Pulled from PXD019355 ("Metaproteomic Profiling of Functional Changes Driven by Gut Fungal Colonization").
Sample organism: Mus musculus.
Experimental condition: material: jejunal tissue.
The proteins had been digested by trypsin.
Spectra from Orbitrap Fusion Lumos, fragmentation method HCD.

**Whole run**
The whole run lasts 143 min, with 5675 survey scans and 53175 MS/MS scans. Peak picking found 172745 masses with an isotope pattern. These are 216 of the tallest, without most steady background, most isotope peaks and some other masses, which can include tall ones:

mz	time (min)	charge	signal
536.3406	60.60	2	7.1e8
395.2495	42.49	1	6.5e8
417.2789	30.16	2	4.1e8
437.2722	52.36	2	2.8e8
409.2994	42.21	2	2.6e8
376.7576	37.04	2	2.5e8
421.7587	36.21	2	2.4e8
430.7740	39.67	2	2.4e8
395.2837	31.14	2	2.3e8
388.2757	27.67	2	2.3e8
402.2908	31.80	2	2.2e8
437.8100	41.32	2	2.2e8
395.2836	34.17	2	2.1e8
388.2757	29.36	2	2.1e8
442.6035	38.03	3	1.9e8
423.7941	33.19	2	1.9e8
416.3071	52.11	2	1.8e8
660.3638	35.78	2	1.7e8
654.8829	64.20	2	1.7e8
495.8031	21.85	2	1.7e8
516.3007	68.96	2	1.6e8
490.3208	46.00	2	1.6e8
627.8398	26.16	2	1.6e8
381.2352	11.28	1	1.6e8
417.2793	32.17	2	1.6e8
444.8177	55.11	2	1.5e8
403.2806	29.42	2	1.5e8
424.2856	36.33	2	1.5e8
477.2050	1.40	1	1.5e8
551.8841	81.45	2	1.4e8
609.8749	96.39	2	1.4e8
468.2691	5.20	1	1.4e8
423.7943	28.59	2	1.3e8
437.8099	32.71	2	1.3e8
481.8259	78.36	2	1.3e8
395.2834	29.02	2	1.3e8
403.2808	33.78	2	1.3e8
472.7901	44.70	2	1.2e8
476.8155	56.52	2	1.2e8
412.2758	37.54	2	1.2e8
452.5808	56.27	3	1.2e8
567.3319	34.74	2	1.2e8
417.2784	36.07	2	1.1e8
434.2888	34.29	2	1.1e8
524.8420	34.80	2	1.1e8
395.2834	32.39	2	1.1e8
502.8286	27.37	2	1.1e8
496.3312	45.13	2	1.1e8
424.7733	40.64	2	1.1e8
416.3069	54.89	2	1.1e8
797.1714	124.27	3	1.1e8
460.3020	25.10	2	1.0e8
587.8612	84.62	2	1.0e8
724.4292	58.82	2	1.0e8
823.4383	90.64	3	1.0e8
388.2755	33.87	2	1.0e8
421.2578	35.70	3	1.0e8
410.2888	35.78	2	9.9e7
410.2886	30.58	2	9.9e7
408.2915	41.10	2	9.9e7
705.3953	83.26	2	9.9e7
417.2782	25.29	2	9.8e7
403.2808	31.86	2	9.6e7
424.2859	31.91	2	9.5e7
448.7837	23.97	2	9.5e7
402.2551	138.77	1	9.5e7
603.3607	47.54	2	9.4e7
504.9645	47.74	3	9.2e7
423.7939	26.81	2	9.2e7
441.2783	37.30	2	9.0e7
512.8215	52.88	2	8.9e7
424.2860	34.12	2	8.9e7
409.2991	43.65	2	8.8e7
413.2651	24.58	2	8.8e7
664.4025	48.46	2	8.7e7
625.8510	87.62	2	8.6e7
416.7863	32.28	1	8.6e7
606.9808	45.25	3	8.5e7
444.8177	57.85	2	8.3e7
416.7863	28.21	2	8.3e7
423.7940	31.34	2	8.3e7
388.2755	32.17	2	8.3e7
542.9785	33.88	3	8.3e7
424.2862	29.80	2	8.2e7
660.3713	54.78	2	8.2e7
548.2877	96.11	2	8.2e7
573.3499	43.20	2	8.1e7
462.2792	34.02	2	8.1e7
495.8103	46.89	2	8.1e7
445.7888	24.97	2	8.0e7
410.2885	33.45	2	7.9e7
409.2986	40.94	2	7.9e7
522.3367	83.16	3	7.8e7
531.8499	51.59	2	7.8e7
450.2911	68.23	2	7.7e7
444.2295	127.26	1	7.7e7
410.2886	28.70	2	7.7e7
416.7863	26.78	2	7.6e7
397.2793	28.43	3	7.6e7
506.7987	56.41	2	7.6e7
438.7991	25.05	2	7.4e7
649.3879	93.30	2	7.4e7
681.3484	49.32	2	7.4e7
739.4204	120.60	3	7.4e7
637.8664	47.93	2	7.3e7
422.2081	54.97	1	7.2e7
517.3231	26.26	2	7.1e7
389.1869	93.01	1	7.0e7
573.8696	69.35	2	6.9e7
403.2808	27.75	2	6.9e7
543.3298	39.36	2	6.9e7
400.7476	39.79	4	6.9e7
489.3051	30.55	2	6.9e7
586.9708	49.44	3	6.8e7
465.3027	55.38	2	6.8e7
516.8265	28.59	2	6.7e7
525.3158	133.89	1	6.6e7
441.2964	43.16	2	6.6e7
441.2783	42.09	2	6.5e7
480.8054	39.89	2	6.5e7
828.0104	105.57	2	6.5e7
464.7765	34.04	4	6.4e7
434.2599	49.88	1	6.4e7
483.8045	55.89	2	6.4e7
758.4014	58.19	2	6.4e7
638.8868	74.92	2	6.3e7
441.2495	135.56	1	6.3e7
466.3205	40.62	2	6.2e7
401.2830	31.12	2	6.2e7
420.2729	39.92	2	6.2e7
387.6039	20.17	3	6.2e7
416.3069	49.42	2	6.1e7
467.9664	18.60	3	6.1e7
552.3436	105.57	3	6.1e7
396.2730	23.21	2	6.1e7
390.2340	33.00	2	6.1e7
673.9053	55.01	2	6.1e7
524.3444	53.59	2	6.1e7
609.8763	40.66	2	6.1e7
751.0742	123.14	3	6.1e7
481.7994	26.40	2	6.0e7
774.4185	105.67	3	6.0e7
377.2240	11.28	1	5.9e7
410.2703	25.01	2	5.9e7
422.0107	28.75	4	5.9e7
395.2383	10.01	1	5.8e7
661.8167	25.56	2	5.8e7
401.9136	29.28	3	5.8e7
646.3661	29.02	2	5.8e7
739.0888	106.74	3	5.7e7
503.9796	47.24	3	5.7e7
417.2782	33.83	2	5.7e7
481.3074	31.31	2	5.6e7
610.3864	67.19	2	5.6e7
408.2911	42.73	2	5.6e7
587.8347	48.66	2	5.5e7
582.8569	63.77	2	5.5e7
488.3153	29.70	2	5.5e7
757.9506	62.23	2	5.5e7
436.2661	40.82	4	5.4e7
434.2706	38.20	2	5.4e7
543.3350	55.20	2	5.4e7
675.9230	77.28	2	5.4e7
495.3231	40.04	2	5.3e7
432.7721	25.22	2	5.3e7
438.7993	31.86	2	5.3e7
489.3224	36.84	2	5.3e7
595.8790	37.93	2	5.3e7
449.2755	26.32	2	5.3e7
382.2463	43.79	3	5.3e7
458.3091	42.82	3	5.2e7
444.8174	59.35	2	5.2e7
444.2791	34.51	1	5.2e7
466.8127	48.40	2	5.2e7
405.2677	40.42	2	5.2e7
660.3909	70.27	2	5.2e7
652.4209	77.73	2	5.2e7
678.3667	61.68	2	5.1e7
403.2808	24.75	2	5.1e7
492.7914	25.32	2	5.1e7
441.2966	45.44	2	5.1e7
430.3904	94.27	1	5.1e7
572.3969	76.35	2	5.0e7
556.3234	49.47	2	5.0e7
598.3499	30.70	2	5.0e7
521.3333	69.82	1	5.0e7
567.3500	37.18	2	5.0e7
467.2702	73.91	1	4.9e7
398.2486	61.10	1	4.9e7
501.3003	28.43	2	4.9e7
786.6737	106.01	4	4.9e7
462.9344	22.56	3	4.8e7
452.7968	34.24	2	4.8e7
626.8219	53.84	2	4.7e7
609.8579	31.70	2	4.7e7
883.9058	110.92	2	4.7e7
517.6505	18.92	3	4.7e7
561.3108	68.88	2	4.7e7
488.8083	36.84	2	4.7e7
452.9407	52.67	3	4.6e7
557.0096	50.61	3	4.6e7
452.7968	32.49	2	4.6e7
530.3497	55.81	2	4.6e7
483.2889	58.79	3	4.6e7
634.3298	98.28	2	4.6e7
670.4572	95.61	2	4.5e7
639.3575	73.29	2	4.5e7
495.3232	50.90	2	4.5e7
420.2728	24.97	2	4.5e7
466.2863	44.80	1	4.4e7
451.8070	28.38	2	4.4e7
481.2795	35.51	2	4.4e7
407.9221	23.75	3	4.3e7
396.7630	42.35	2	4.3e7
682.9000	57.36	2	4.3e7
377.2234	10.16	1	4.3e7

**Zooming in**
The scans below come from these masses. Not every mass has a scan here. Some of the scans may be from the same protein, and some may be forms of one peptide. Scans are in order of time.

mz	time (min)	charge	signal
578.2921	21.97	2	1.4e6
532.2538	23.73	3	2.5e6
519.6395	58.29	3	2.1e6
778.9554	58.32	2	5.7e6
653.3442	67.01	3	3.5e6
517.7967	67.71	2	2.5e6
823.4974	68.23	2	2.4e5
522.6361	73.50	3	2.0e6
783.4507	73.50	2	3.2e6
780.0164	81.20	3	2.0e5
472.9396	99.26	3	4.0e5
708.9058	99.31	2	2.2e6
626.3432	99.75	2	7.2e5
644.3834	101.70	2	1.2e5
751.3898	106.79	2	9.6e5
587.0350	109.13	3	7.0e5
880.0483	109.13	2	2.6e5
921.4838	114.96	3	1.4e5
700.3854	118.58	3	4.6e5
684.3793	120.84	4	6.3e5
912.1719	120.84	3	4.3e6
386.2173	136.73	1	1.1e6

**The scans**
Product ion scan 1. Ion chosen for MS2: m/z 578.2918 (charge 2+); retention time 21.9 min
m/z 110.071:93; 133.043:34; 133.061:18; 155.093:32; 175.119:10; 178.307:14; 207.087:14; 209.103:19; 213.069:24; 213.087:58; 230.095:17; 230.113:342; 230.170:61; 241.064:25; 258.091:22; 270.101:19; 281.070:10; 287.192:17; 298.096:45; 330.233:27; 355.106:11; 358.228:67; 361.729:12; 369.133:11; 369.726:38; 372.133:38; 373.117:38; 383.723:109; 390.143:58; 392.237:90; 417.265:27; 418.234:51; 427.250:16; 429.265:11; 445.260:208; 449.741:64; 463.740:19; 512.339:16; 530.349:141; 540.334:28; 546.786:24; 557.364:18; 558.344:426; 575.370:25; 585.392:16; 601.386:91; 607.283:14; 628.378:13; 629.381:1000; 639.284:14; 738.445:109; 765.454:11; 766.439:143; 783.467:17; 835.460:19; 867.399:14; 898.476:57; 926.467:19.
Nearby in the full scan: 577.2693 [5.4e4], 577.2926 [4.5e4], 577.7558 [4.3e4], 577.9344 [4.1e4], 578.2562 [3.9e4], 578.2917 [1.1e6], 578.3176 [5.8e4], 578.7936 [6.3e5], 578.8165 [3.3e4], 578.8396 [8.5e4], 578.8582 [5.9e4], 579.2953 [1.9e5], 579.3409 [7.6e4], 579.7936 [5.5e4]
Fragment matches: 133.061 (y1 +N), 230.113 (y2 +P), 390.143 (y3 +C[+57.0215]), 287.192 (b1 +[+229.1629]-G), 358.228 (b2 +A), 445.260 (b3 +S), 558.344 (b4 +I), 629.381 (b5 +A), 766.439 (b6 +H), 383.723 (b6++), 926.467 (b7 +C[+57.0215]), 463.740 (b7++), 213.087 (y2-NH3), 372.133 (y3-H2O), 373.117 (y3-NH3), 427.250 (b3-H2O), 540.334 (b4-H2O), 330.233 (a2), 417.265 (a3), 530.349 (a4), 601.386 (a5), 738.445 (a6), 898.476 (a7), 209.103 (internal AH), 230.095 (internal C[+57.0215]P-CO), 258.091 (internal C[+57.0215]P), 270.101 (internal HC[+57.0215]-CO), 298.096 (internal HC[+57.0215]), 369.133 (internal AHC[+57.0215]), 110.071 (imm H), 133.043 (imm C(cam)), 230.170 (cleaved tag)
Best candidate: [+229.1629]-GASIAHC[+57.0215]PN
Estimated confidence: 99%

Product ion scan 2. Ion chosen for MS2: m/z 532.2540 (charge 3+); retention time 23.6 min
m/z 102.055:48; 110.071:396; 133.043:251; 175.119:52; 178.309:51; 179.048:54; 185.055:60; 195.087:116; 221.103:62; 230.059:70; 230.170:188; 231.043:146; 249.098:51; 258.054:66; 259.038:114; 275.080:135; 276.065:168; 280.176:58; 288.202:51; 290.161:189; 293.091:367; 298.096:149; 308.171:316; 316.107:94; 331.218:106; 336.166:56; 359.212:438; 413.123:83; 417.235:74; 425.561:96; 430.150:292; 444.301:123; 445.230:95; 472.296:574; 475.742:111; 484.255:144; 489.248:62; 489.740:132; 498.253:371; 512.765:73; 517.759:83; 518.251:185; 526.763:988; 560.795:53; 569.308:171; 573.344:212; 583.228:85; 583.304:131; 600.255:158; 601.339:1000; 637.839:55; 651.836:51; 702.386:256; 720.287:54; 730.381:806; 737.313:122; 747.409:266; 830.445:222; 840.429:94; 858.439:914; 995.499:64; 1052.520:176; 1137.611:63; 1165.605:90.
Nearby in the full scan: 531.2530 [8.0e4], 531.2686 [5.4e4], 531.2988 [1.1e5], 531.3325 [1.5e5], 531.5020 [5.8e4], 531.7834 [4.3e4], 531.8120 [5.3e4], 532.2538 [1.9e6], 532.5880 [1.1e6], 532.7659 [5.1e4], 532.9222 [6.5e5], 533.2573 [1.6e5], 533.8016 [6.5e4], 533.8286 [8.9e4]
Fragment matches: 293.091 (y2 +C[+57.0215]N), 430.150 (y3 +H), 600.255 (y5 +GI), 737.313 (y6 +H), 359.212 (b1 +[+229.1629]-E), 472.296 (b2 +L), 601.339 (b3 +E), 730.381 (b4 +E), 858.439 (b5 +Q), 995.499 (b6 +H), 498.253 (b6++), 1052.520 (b7 +G), 526.763 (b7++), 1165.605 (b8 +I), 583.304 (b8++), 651.836 (b9++ +H), 275.080 (y2-H2O), 276.065 (y2-NH3), 413.123 (y3-NH3), 583.228 (y5-NH3), 720.287 (y6-NH3), 840.429 (b5-H2O), 489.248 (b6-H2O++), 489.740 (b6-NH3++), 517.759 (b7-H2O++), 518.251 (b7-NH3++), 331.218 (a1), 444.301 (a2), 573.344 (a3), 702.386 (a4), 830.445 (a5), 1137.611 (a8), 195.087 (internal HG), 298.096 (internal HC[+57.0215]), 308.171 (internal HGI), 445.230 (internal HGIH), 102.055 (imm E), 110.071 (imm H), 133.043 (imm C(cam)), 230.170 (cleaved tag)
Best candidate: [+229.1629]-ELEEQHGIHC[+57.0215]N
Estimated confidence: 99%

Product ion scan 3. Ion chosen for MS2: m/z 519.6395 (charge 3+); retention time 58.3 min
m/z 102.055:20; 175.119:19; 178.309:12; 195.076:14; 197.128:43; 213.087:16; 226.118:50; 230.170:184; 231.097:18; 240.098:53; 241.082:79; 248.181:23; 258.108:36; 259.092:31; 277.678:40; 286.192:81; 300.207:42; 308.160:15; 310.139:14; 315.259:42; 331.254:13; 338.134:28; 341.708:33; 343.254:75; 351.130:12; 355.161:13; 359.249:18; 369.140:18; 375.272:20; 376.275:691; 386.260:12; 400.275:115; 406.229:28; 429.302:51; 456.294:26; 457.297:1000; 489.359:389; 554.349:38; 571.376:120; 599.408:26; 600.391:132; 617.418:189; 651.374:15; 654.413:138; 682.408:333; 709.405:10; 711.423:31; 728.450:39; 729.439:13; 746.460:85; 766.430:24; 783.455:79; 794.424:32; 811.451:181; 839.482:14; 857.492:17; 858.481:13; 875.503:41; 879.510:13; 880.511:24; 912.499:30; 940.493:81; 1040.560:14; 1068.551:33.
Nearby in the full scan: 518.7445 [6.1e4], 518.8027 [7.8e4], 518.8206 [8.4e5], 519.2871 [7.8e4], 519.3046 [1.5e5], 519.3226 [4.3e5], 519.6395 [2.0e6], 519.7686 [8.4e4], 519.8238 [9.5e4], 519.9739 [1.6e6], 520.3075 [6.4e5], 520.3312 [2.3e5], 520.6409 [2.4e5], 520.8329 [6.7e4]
Fragment matches: 376.275 (y1 +K[+229.1629]), 489.359 (y2 +I), 617.418 (y3 +Q), 746.460 (y4 +E), 875.503 (y5 +E), 343.254 (b1 +[+229.1629]-L), 400.275 (b2 +G), 457.297 (b3 +G), 554.349 (b4 +P), 682.408 (b5 +Q), 811.451 (b6 +E), 940.493 (b7 +E), 1068.551 (b8 +Q), 359.249 (y1-NH3), 599.408 (y3-H2O), 600.391 (y3-NH3), 728.450 (y4-H2O), 729.439 (y4-NH3), 857.492 (y5-H2O), 858.481 (y5-NH3), 794.424 (b6-NH3), 315.259 (a1), 429.302 (a3), 654.413 (a5), 783.455 (a6), 912.499 (a7), 1040.560 (a8), 226.118 (internal PQ), 231.097 (internal EE-CO), 240.098 (internal QE-H2O), 241.082 (internal EE-H2O), 258.108 (internal QE), 259.092 (internal EE), 355.161 (internal PQE), 102.055 (imm E), 230.170 (cleaved tag)
Best candidate: [+229.1629]-LGGPQEEQIK[+229.1629]
Estimated confidence: 99%

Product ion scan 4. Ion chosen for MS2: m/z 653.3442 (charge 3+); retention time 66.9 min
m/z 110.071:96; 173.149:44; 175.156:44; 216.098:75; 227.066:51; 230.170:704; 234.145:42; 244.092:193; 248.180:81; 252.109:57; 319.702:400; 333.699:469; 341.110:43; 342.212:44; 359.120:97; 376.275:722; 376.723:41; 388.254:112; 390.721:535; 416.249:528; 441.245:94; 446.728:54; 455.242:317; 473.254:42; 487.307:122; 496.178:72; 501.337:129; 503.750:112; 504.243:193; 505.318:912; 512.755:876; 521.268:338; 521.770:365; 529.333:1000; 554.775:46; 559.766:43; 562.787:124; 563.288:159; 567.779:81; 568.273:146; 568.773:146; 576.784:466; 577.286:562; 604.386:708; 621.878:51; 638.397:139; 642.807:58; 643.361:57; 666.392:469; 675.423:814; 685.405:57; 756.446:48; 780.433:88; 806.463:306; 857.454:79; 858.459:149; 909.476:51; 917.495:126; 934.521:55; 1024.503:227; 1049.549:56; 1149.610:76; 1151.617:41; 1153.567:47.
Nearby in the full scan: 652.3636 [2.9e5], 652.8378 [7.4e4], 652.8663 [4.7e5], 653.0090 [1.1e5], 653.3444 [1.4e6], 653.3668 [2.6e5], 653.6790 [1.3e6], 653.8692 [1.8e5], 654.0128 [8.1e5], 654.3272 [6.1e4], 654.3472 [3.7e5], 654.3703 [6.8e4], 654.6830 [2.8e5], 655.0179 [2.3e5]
Fragment matches: 376.275 (y1 +K[+229.1629]), 505.318 (y2 +E), 604.386 (y3 +V), 675.423 (y4 +A), 806.463 (y5 +M), 934.521 (y6 +Q), 1049.549 (y7 +D), 416.249 (b1 +[+229.1629]-W), 529.333 (b2 +L), 666.392 (b3 +H), 333.699 (b3++), 780.433 (b4 +N), 390.721 (b4++), 909.476 (b5 +E), 455.242 (b5++), 1024.503 (b6 +D), 512.755 (b6++), 576.784 (b7++ +Q), 487.307 (y2-H2O), 917.495 (y6-NH3), 446.728 (b5-NH3++), 503.750 (b6-H2O++), 504.243 (b6-NH3++), 567.779 (b7-H2O++), 568.273 (b7-NH3++), 388.254 (a1), 501.337 (a2), 638.397 (a3), 216.098 (internal NE-CO), 244.092 (internal NE), 252.109 (internal HN), 341.110 (internal NED-H2O), 359.120 (internal NED), 496.178 (internal HNED), 110.071 (imm H), 230.170 (cleaved tag), 568.773 (b7-NH3++ isotope), 577.286 (b7++ isotope)
Best candidate: [+229.1629]-WLHNEDQMAVEK[+229.1629]
Estimated confidence: 99%

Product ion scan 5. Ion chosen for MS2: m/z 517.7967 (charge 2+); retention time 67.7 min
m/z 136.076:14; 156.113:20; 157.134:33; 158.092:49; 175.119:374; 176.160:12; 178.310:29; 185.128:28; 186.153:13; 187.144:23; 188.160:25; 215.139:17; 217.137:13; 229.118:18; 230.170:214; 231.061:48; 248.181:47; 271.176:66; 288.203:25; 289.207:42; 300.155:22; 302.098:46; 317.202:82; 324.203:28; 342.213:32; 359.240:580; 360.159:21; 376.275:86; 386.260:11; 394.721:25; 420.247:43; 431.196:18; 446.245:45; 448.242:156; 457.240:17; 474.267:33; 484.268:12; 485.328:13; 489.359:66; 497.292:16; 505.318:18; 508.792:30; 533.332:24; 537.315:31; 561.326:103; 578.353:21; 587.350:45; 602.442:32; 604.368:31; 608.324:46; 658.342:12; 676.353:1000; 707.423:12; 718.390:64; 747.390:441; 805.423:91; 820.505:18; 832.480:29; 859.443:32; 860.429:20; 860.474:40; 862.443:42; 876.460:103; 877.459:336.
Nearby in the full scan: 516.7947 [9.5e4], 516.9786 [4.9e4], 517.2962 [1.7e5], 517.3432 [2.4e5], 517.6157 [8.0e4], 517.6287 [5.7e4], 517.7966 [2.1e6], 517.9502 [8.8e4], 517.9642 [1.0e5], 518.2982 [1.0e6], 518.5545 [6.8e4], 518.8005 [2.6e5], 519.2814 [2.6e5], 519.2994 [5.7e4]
Fragment matches: 175.119 (y1 +R), 288.203 (y2 +I), 359.240 (y3 +A), 474.267 (y4 +D), 587.350 (y5 +L), 718.390 (y6 +M), 317.202 (b1 +[+229.1629]-S), 448.242 (b2 +M), 561.326 (b3 +L), 676.353 (b4 +D), 747.390 (b5 +A), 860.474 (b6 +I), 158.092 (y1-NH3), 271.176 (y2-NH3), 342.213 (y3-NH3), 457.240 (y4-NH3), 658.342 (b4-H2O), 289.207 (a1), 420.247 (a2), 533.332 (a3), 832.480 (a6), 508.792 (p-H2O++), 157.134 (internal AI-CO), 185.128 (internal AI), 229.118 (internal LD), 300.155 (internal LDA), 360.159 (internal MLD), 431.196 (internal MLDA), 230.170 (cleaved tag)
Best candidate: [+229.1629]-SMLDAIR
Estimated confidence: 99%

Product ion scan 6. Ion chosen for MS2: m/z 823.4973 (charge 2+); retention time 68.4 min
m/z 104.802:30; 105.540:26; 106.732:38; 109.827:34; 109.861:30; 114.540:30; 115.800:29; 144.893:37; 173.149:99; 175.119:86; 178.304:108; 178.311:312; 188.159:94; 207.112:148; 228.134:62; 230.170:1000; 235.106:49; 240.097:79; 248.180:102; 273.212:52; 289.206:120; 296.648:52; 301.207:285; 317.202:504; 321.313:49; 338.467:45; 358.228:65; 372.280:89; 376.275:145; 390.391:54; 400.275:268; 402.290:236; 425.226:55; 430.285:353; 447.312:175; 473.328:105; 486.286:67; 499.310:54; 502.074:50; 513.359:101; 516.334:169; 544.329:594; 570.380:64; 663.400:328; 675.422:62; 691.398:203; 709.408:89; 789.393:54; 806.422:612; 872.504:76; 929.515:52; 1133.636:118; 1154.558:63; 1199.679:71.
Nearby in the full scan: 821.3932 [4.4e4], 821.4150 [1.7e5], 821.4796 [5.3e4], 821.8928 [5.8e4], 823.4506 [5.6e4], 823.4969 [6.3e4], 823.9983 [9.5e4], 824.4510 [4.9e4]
Fragment matches: 376.275 (y1 +K[+229.1629]), 447.312 (y2 +A), 675.422 (y4 +VE), 1133.636 (y9), 301.207 (b1 +[+229.1629]-A), 400.275 (b2 +V), 513.359 (b3 +I), 570.380 (b4 +G), 872.504 (b7 +SNT), 1199.679 (b10 +VVE), 430.285 (y2-NH3), 486.286 (y7-H2O++), 273.212 (a1), 372.280 (a2), 230.170 (cleaved tag)
Best candidate: [+229.1629]-AVIGSNTVVEAK[+229.1629]
Estimated confidence: 99%

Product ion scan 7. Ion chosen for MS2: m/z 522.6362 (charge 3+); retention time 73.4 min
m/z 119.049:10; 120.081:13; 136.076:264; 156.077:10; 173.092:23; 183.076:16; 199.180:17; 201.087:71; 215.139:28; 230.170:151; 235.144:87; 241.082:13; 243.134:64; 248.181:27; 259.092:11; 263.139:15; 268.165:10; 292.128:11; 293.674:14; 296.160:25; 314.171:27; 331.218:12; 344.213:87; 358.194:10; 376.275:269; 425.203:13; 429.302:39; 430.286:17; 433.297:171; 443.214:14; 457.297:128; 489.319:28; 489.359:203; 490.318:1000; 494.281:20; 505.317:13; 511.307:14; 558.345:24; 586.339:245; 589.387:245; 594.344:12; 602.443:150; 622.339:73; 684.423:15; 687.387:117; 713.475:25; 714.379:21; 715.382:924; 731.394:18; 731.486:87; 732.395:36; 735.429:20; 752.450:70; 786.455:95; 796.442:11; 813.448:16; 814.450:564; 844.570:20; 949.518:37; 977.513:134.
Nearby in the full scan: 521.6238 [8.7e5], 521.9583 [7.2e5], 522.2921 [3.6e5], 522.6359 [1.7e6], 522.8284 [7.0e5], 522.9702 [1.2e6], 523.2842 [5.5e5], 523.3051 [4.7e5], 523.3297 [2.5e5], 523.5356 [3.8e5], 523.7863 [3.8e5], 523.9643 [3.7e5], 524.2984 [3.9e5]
Fragment matches: 376.275 (y1 +K[+229.1629]), 433.297 (y2 +G), 490.318 (y3 +G), 589.387 (y4 +V), 752.450 (y5 +Y), 344.213 (b1 +[+229.1629]-N), 457.297 (b2 +I), 586.339 (b3 +E), 715.382 (b4 +E), 814.450 (b5 +V), 977.513 (b6 +Y), 735.429 (y5-NH3), 796.442 (b5-H2O), 429.302 (a2), 558.345 (a3), 687.387 (a4), 786.455 (a5), 949.518 (a6), 215.139 (internal IE-CO), 235.144 (internal VY-CO), 241.082 (internal EE-H2O), 243.134 (internal IE), 259.092 (internal EE), 263.139 (internal VY), 136.076 (imm Y), 230.170 (cleaved tag)
Best candidate: [+229.1629]-NIEEVYVGGK[+229.1629]
Estimated confidence: 99%

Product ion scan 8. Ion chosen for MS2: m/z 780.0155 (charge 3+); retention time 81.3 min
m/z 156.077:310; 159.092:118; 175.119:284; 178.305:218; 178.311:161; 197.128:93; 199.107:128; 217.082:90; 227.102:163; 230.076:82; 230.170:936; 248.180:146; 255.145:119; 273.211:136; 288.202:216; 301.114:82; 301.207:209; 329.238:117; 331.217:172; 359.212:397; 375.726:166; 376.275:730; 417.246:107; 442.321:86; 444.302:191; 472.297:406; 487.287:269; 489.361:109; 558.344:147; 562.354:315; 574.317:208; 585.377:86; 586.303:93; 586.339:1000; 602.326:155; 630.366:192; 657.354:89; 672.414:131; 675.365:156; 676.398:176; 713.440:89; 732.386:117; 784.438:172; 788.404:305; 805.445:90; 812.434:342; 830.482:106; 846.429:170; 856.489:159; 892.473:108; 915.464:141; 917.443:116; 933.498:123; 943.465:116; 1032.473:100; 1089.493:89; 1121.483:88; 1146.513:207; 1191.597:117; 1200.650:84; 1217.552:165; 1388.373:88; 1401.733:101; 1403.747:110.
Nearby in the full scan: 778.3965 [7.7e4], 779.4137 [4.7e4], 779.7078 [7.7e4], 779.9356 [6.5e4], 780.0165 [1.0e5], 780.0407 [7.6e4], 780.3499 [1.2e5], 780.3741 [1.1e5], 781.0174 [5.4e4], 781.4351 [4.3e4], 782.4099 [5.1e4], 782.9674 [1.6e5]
Fragment matches: 175.119 (y1 +R), 288.202 (y2 +I), 417.246 (y3 +E), 602.326 (y5 +GQ), 788.404 (y6 +W), 917.443 (y7 +E), 1032.473 (y8 +D), 1089.493 (y9 +G), 1146.513 (y10 +G), 1217.552 (y11 +A), 301.207 (b1 +[+229.1629]-A), 487.287 (b2 +W), 574.317 (b3 +S), 675.365 (b4 +T), 732.386 (b5 +G), 846.429 (b6 +N), 1121.483 (b8 +C[+57.0215]D), 657.354 (b4-H2O), 273.211 (a1), 230.076 (internal GGD), 301.114 (internal DAGG), 159.092 (imm W), 230.170 (cleaved tag)
Best candidate: [+229.1629]-AWSTGNC[+57.0215]DAGGDEWGQEIR
Estimated confidence: 99%

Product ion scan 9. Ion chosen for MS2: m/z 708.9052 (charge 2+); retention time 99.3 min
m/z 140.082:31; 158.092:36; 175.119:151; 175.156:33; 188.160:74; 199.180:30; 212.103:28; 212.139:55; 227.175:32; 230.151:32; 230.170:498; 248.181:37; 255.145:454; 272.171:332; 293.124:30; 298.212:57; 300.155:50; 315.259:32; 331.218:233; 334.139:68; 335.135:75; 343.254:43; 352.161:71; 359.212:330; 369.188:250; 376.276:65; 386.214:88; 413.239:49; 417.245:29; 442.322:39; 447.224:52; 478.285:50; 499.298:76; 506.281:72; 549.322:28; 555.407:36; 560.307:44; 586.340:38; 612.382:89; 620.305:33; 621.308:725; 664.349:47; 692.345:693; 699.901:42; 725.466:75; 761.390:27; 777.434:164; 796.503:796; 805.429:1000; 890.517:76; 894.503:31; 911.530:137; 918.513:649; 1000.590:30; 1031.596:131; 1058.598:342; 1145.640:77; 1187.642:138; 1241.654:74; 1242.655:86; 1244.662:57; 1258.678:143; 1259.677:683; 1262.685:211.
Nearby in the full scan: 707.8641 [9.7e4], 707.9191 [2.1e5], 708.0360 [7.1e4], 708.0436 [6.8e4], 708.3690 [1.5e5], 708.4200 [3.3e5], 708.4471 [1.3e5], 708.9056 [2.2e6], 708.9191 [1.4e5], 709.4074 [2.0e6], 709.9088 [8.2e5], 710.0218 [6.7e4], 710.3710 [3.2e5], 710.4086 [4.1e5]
Fragment matches: 175.119 (y1 +R), 272.171 (y2 +P), 386.214 (y3 +N), 499.298 (y4 +I), 612.382 (y5 +L), 725.466 (y6 +L), 796.503 (y7 +A), 911.530 (y8 +D), 1058.598 (y9 +F), 359.212 (b1 +[+229.1629]-E), 506.281 (b2 +F), 621.308 (b3 +D), 692.345 (b4 +A), 805.429 (b5 +L), 918.513 (b6 +L), 1031.596 (b7 +I), 1145.640 (b8 +N), 158.092 (y1-NH3), 255.145 (y2-NH3), 369.188 (y3-NH3), 894.503 (y8-NH3), 331.218 (a1), 478.285 (a2), 664.349 (a4), 777.434 (a5), 890.517 (a6), 699.901 (p-H2O++), 199.180 (internal LL-CO), 212.103 (internal NP), 227.175 (internal LL), 298.212 (internal ALL), 300.155 (internal DAL), 334.139 (internal FDA), 413.239 (internal DALL), 447.224 (internal FDAL), 230.170 (cleaved tag)
Best candidate: [+229.1629]-EFDALLINPR
Estimated confidence: 99%

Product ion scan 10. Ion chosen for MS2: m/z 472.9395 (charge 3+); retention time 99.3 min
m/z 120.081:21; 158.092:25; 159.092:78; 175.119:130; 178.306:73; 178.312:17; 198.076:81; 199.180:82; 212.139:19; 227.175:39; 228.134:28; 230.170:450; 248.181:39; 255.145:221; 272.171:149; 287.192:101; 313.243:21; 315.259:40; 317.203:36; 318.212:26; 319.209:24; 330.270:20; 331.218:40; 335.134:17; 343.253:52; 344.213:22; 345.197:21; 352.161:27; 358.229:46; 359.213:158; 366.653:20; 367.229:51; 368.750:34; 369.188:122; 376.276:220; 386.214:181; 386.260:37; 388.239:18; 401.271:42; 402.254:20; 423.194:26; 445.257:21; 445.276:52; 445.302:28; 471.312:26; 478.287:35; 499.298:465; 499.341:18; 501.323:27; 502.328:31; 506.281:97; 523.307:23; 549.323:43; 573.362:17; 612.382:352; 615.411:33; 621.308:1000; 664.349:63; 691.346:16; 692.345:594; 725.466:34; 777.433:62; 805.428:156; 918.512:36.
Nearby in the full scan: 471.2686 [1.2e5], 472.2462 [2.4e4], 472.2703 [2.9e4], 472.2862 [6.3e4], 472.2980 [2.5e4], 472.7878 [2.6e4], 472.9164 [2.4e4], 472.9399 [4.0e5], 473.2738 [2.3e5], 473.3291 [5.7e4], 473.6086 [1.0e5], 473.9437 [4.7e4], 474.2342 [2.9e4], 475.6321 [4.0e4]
The same neutral mass as scan 9, in a different charge state and at about the same time. The peaks in common include scan 9's b5, b6, y1, y2, y3, y4, y5 and y6.
Fragment matches: 175.119 (y1 +R), 272.171 (y2 +P), 386.214 (y3 +N), 499.298 (y4 +I), 612.382 (y5 +L), 725.466 (y6 +L), 359.213 (b1 +[+229.1629]-E), 506.281 (b2 +F), 621.308 (b3 +D), 692.345 (b4 +A), 805.428 (b5 +L), 918.512 (b6 +L), 158.092 (y1-NH3), 255.145 (y2-NH3), 369.188 (y3-NH3), 331.218 (a1), 478.287 (a2), 664.349 (a4), 777.433 (a5), 199.180 (internal LL-CO), 227.175 (internal LL), 228.134 (internal IN), 120.081 (imm F), 230.170 (cleaved tag)
Best candidate: [+229.1629]-EFDALLINPR
Estimated confidence: 99%

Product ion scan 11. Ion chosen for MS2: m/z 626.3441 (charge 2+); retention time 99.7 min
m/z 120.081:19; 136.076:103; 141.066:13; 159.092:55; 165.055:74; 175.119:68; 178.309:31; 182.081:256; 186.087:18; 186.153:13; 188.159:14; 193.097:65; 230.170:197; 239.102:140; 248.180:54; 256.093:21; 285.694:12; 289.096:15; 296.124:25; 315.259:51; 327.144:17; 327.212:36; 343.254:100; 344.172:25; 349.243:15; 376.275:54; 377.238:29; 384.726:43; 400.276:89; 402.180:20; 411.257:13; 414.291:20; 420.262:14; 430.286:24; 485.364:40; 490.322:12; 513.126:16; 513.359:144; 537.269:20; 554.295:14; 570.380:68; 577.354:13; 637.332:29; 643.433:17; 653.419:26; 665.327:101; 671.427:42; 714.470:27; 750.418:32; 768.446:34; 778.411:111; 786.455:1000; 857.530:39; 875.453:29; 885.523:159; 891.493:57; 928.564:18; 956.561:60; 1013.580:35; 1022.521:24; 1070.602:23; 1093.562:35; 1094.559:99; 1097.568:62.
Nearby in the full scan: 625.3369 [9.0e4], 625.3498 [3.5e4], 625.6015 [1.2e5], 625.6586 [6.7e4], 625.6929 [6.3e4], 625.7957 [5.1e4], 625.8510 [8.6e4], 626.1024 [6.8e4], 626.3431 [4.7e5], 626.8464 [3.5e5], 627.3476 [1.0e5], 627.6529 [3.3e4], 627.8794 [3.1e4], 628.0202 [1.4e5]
Fragment matches: 182.081 (y1 +Y), 239.102 (y2 +G), 296.124 (y3 +G), 343.254 (b1 +[+229.1629]-I), 400.276 (b2 +G), 513.359 (b3 +L), 570.380 (b4 +G), 671.427 (b5 +T), 786.455 (b6 +D), 885.523 (b7 +V), 956.561 (b8 +A), 1013.580 (b9 +G), 1070.602 (b10 +G), 653.419 (b5-H2O), 768.446 (b6-H2O), 315.259 (a1), 485.364 (a3), 643.433 (a5), 857.530 (a7), 928.564 (a8), 186.087 (internal AGG), 136.076 (imm Y), 230.170 (cleaved tag)
Best candidate: [+229.1629]-IGLGTDVAGGY
Estimated confidence: 99%

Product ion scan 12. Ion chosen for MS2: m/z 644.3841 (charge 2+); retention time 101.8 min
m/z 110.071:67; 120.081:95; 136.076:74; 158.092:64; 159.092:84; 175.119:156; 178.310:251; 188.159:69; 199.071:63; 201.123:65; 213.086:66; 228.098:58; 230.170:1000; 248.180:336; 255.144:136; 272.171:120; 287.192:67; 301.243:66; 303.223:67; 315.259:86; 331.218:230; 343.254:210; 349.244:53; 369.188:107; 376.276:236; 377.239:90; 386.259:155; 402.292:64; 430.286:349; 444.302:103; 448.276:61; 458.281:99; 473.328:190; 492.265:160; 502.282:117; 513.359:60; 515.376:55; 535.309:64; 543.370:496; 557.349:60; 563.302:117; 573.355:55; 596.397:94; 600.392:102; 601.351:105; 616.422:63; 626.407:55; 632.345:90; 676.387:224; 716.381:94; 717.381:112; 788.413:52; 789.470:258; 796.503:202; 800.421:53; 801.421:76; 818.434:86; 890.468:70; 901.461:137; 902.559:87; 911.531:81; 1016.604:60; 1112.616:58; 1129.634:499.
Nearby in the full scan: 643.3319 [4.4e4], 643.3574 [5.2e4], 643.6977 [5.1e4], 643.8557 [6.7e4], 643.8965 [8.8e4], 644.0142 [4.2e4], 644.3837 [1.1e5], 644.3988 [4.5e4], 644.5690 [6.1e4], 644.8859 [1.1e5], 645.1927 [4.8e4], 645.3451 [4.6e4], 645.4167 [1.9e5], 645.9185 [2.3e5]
Compared with scan 9, the neutral mass is about 129.04 Da lighter. Recurring here: that scan's y1, y2, y7 and y8. Moved by the same mass: that scan's b2 to 377.239 (b1 here), b3 to 492.265 (b2 here), b4 to 563.302 (b3 here), b5 to 676.387 (b4 here), b6 to 789.470 (b5 here).
Fragment matches: 175.119 (y1 +R), 272.171 (y2 +P), 796.503 (y7), 911.531 (y8 +D), 377.239 (b1 +[+229.1629]-F), 492.265 (b2 +D), 563.302 (b3 +A), 676.387 (b4 +L), 789.470 (b5 +L), 902.559 (b6 +I), 1016.604 (b7 +N), 158.092 (y1-NH3), 255.144 (y2-NH3), 369.188 (y3-NH3), 349.244 (a1), 535.309 (a3), 120.081 (imm F), 230.170 (cleaved tag)
Best candidate: [+229.1629]-FDALLINPR
Estimated confidence: 99%

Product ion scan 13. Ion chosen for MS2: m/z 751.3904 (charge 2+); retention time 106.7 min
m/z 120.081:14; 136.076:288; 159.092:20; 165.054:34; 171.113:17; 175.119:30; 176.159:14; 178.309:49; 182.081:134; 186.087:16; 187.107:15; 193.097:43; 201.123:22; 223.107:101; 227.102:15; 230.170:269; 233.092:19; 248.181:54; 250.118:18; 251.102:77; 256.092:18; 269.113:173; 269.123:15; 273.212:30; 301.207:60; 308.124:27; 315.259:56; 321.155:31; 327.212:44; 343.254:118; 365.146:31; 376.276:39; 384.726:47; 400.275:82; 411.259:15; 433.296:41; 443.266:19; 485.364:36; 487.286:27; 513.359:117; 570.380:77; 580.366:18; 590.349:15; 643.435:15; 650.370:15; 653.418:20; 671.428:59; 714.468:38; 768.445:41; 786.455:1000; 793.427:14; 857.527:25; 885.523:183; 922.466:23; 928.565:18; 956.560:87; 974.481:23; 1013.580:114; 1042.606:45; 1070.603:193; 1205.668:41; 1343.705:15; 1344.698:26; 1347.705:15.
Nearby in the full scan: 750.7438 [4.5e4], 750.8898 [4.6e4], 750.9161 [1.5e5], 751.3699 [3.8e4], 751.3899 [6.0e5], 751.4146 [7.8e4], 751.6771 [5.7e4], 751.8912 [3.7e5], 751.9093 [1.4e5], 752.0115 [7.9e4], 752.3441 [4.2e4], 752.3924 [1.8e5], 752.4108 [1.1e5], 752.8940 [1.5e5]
Relative to scan 11, this peptide measures about 250.09 Da heavier. Shared peaks include scan 11's b4, b5, b6, b7, b8, b9, b10 and y1.
Fragment matches: 182.081 (y1 +Y), 269.113 (y2 +S), 343.254 (b1 +[+229.1629]-I), 400.275 (b2 +G), 513.359 (b3 +L), 570.380 (b4 +G), 671.428 (b5 +T), 786.455 (b6 +D), 885.523 (b7 +V), 956.560 (b8 +A), 1013.580 (b9 +G), 1070.603 (b10 +G), 251.102 (y2-H2O), 653.418 (b5-H2O), 768.445 (b6-H2O), 315.259 (a1), 485.364 (a3), 643.435 (a5), 857.527 (a7), 928.565 (a8), 1042.606 (a10), 171.113 (internal GL), 186.087 (internal AGG), 308.124 (internal GYS), 365.146 (internal GGYS), 136.076 (imm Y), 230.170 (cleaved tag)
Best candidate: [+229.1629]-IGLGTDVAGGYSY
Estimated confidence: 99%

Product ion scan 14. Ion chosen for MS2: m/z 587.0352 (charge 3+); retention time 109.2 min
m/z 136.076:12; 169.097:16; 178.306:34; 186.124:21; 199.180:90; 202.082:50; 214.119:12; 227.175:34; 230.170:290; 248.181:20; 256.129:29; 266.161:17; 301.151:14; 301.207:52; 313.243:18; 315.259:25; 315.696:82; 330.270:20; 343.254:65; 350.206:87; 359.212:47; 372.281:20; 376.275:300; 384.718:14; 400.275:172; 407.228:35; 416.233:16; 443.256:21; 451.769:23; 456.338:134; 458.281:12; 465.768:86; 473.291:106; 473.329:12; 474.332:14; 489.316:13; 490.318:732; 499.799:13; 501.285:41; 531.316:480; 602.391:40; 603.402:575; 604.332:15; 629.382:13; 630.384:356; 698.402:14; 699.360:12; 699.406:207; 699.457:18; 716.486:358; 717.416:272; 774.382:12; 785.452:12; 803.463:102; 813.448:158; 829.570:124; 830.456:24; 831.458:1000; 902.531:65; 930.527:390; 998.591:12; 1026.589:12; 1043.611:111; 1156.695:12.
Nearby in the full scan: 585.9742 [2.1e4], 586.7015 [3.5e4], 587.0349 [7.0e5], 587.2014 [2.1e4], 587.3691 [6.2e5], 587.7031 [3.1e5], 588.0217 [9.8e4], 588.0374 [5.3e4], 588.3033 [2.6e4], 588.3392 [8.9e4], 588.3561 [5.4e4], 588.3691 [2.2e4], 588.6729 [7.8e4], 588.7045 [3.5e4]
Fragment matches: 376.275 (y1 +K[+229.1629]), 490.318 (y2 +N), 603.402 (y3 +I), 716.486 (y4 +L), 829.570 (y5 +L), 301.207 (b1 +[+229.1629]-A), 400.275 (b2 +V), 531.316 (b3 +M), 630.384 (b4 +V), 717.416 (b5 +S), 831.458 (b6 +N), 930.527 (b7 +V), 1043.611 (b8 +L), 1156.695 (b9 +L), 473.291 (y2-NH3), 699.457 (y4-NH3), 699.406 (b5-H2O), 813.448 (b6-H2O), 1026.589 (b8-NH3), 372.281 (a2), 602.391 (a4), 803.463 (a6), 902.531 (a7), 186.124 (internal NV-CO), 199.180 (internal LL-CO), 202.082 (internal SN), 214.119 (internal NV), 227.175 (internal LL), 301.151 (internal VSN), 230.170 (cleaved tag)
Best candidate: [+229.1629]-AVMVSNVLLINK[+229.1629]
Estimated confidence: 99%

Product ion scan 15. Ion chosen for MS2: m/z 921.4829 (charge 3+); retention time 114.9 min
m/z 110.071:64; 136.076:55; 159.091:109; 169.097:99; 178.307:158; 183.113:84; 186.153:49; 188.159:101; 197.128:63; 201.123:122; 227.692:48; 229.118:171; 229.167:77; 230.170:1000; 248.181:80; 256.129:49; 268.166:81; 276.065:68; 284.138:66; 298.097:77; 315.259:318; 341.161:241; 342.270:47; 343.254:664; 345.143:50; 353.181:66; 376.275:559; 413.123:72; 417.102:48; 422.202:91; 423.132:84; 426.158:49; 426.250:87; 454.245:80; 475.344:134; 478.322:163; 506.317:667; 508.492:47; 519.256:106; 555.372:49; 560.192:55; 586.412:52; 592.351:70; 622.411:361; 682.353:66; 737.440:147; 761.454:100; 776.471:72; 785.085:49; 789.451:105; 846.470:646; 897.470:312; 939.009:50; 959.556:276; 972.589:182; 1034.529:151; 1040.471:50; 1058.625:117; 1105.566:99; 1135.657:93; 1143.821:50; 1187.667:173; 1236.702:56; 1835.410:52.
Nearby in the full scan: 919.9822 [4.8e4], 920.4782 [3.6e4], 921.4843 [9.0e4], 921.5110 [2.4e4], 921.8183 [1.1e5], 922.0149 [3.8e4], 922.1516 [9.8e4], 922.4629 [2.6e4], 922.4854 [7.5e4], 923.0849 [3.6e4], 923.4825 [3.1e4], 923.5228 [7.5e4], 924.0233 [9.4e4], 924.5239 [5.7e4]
Fragment matches: 376.275 (y1 +K[+229.1629]), 475.344 (y2 +V), 622.411 (y3 +F), 737.440 (y4 +D), 897.470 (y5 +C[+57.0215]), 1034.529 (y6 +H), 1105.566 (y7 +A), 343.254 (b1 +[+229.1629]-L), 506.317 (b2 +Y), 789.451 (b4 +PW), 846.470 (b5 +G), 959.556 (b6 +I), 1058.625 (b7 +V), 1187.667 (b8 +E), 315.259 (a1), 478.322 (a2), 761.454 (a4), 201.123 (internal VE-CO), 229.118 (internal VE), 276.065 (internal C[+57.0215]D), 284.138 (internal PW), 298.097 (internal HC[+57.0215]), 341.161 (internal PWG), 413.123 (internal HC[+57.0215]D), 423.132 (internal C[+57.0215]DF), 454.245 (internal PWGI), 560.192 (internal HC[+57.0215]DF), 682.353 (internal PWGIVE), 110.071 (imm H), 136.076 (imm Y), 159.091 (imm W), 230.170 (cleaved tag)
Best candidate: [+229.1629]-LYPWGIVEVENQAHC[+57.0215]DFVK[+229.1629]
Estimated confidence: 99%

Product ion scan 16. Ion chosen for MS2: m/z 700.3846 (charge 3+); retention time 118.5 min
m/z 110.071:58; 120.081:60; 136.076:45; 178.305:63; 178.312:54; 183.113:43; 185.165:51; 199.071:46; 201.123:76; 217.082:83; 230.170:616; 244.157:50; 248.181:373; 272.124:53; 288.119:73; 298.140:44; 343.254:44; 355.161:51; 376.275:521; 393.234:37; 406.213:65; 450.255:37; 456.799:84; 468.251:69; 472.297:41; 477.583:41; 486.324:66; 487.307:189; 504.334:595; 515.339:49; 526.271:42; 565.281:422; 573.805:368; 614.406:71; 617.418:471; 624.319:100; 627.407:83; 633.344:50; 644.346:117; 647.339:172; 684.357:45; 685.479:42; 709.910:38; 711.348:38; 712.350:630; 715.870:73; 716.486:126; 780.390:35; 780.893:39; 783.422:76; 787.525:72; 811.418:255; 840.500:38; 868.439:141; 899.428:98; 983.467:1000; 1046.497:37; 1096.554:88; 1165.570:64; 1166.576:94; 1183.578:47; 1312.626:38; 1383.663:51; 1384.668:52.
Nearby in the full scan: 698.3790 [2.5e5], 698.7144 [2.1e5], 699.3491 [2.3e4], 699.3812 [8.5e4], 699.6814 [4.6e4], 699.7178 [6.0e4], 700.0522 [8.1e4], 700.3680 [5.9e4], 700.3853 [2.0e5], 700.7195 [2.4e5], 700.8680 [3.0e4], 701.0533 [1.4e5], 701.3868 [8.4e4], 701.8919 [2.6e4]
Fragment matches: 376.275 (y1 +K[+229.1629]), 504.334 (y2 +Q), 617.418 (y3 +I), 716.486 (y4 +V), 787.525 (y5 +A), 393.234 (b1 +[+229.1629]-Y), 450.255 (b2 +G), 565.281 (b3 +D), 712.350 (b4 +F), 811.418 (b5 +V), 868.439 (b6 +G), 983.467 (b7 +D), 1096.554 (b8 +I), 1183.578 (b9 +S), 1312.626 (b10 +E), 1383.663 (b11 +A), 486.324 (y2-H2O), 487.307 (y2-NH3), 244.157 (y2-NH3++), 1165.570 (b9-H2O), 684.357 (a4), 783.422 (a5), 183.113 (internal IS-H2O), 199.071 (internal SE-H2O), 201.123 (internal IS), 217.082 (internal SE), 272.124 (internal VGD), 288.119 (internal SEA), 120.081 (imm F), 136.076 (imm Y), 230.170 (cleaved tag), 1384.668 (b11 isotope)
Best candidate: [+229.1629]-YGDFVGDISEAVIQK[+229.1629]
Estimated confidence: 99%

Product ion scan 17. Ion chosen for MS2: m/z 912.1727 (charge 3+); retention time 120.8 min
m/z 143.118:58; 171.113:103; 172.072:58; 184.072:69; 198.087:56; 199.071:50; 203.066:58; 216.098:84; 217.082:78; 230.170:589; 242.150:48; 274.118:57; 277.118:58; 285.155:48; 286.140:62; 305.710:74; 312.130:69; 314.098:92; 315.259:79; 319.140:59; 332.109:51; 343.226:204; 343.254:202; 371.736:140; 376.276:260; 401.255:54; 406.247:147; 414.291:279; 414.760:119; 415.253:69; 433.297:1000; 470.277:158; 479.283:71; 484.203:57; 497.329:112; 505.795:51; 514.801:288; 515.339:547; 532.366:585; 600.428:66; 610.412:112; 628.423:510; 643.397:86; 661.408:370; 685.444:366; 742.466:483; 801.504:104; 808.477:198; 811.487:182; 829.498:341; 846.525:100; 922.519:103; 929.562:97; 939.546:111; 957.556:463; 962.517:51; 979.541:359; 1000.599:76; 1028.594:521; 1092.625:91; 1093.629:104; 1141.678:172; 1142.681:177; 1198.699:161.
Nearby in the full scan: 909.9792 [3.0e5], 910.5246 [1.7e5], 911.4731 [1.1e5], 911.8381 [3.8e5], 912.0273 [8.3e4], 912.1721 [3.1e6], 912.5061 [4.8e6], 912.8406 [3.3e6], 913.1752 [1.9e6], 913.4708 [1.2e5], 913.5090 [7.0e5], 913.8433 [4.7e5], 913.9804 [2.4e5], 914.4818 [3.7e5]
Fragment matches: 376.276 (y1 +K[+229.1629]), 433.297 (y2 +G), 532.366 (y3 +V), 661.408 (y4 +E), 808.477 (y5 +F), 922.519 (y6 +N), 979.541 (y7 +G), 1092.625 (y8 +I), 343.254 (b1 +[+229.1629]-L), 414.291 (b2 +A), 515.339 (b3 +T), 628.423 (b4 +L), 685.444 (b5 +G), 742.466 (b6 +G), 829.498 (b7 +S), 957.556 (b8 +Q), 1028.594 (b9 +A), 1141.678 (b10 +L), 1198.699 (b11 +G), 643.397 (y4-H2O), 962.517 (y7-NH3), 497.329 (b3-H2O), 610.412 (b4-H2O), 811.487 (b7-H2O), 939.546 (b8-H2O), 315.259 (a1), 600.428 (a4), 801.504 (a7), 929.562 (a8), 1000.599 (a9), 143.118 (internal LG-CO), 171.113 (internal LG), 172.072 (internal GN), 198.087 (internal SQ-H2O), 199.071 (internal SE-H2O), 203.066 (internal DS), 216.098 (internal SQ), 217.082 (internal SE), 242.150 (internal ALG), 277.118 (internal FE), 285.155 (internal IGN), 286.140 (internal GLD), 314.098 (internal DSE-H2O), 319.140 (internal GNF), 332.109 (internal DSE), 230.170 (cleaved tag), 1093.629 (y8 isotope), 1142.681 (b10 isotope)
Best candidate: [+229.1629]-LATLGGSQALGLDSEIGNFEVGK[+229.1629]
Estimated confidence: 99%

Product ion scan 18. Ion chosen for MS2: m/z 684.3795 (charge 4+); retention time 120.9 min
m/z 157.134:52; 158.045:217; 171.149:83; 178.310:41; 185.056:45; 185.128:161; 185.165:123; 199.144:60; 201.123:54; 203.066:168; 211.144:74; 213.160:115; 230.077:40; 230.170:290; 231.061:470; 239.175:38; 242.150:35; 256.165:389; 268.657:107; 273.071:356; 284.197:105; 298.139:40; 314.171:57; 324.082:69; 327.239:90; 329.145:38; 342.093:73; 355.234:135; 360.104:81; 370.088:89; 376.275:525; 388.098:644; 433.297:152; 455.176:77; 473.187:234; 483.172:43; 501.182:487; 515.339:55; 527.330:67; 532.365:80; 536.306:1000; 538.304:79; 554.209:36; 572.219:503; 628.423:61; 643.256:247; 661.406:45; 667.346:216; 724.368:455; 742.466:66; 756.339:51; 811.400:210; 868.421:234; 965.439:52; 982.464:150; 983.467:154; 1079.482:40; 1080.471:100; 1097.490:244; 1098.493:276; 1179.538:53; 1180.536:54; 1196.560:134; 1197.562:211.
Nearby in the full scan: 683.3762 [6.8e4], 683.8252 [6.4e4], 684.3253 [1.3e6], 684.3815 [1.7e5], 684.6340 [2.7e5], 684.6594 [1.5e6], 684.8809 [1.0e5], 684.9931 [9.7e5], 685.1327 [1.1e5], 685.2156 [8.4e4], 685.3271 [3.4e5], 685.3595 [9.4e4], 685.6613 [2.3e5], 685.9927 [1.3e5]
The same neutral mass as scan 17, at another charge and at about the same time. Recurring here: that scan's b3, b4, b6, y1, y2, y3 and y4.
Fragment matches: 376.275 (y1 +K[+229.1629]), 433.297 (y2 +G), 532.365 (y3 +V), 661.406 (y4 +E), 515.339 (b3 +[+229.1629]-LAT), 628.423 (b4 +L), 742.466 (b6 +GG), 538.304 (y8-NH3++), 230.170 (cleaved tag)
Best candidate: [+229.1629]-LATLGGSQALGLDSEIGNFEVGK[+229.1629]
Estimated confidence: 90%

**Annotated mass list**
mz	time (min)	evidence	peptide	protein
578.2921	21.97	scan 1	[+229.1629]-GASIAHC[+57.0215]PN	Gda
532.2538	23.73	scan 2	[+229.1629]-ELEEQHGIHC[+57.0215]N	Taldo1
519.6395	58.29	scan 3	[+229.1629]-LGGPQEEQIK[+229.1629]	Taldo1
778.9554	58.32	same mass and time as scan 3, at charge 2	[+229.1629]-LGGPQEEQIK[+229.1629]	Taldo1
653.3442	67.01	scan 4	[+229.1629]-WLHNEDQMAVEK[+229.1629]	Taldo1
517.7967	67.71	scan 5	[+229.1629]-SMLDAIR	Gda
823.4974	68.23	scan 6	[+229.1629]-AVIGSNTVVEAK[+229.1629]	Septin5
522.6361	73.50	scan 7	[+229.1629]-NIEEVYVGGK[+229.1629]	Gda
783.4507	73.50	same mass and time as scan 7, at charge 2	[+229.1629]-NIEEVYVGGK[+229.1629]	Gda
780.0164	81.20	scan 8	[+229.1629]-AWSTGNC[+57.0215]DAGGDEWGQEIR	Cpped1
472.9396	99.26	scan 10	[+229.1629]-EFDALLINPR	Gda
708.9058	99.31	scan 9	[+229.1629]-EFDALLINPR	Gda
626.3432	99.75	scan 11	[+229.1629]-IGLGTDVAGGY	Gda
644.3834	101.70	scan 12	[+229.1629]-FDALLINPR	Gda
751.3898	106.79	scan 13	[+229.1629]-IGLGTDVAGGYSY	Gda
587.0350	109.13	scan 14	[+229.1629]-AVMVSNVLLINK[+229.1629]	Gda
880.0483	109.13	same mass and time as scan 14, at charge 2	[+229.1629]-AVMVSNVLLINK[+229.1629]	Gda
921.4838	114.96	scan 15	[+229.1629]-LYPWGIVEVENQAHC[+57.0215]DFVK[+229.1629]	Septin5
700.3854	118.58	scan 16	[+229.1629]-YGDFVGDISEAVIQK[+229.1629]	Gda
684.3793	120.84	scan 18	[+229.1629]-LATLGGSQALGLDSEIGNFEVGK[+229.1629]	Gda
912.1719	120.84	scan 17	[+229.1629]-LATLGGSQALGLDSEIGNFEVGK[+229.1629]	Gda
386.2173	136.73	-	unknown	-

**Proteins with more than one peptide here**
- Scans 1, 5, 7, 9, 10, 11, 12, 13, 14, 16, 17 and 18: 10 peptides of Guanine deaminase (Gda, Q9R111). These scans cover residues 295-303, 325-344, 346-357, 371-403, 413-427 and 436-445 of its 454 residues.
- Scans 2, 3 and 4: 3 peptides of Transaldolase (Taldo1, Q93092). These scans cover residues 72-81, 155-165 and 296-307 of its 337 residues.
- Scans 6 and 15: 2 peptides of Septin-5 (Septin5, Q9Z2Q6). These scans cover residues 245-256 and 264-282 of its 369 residues.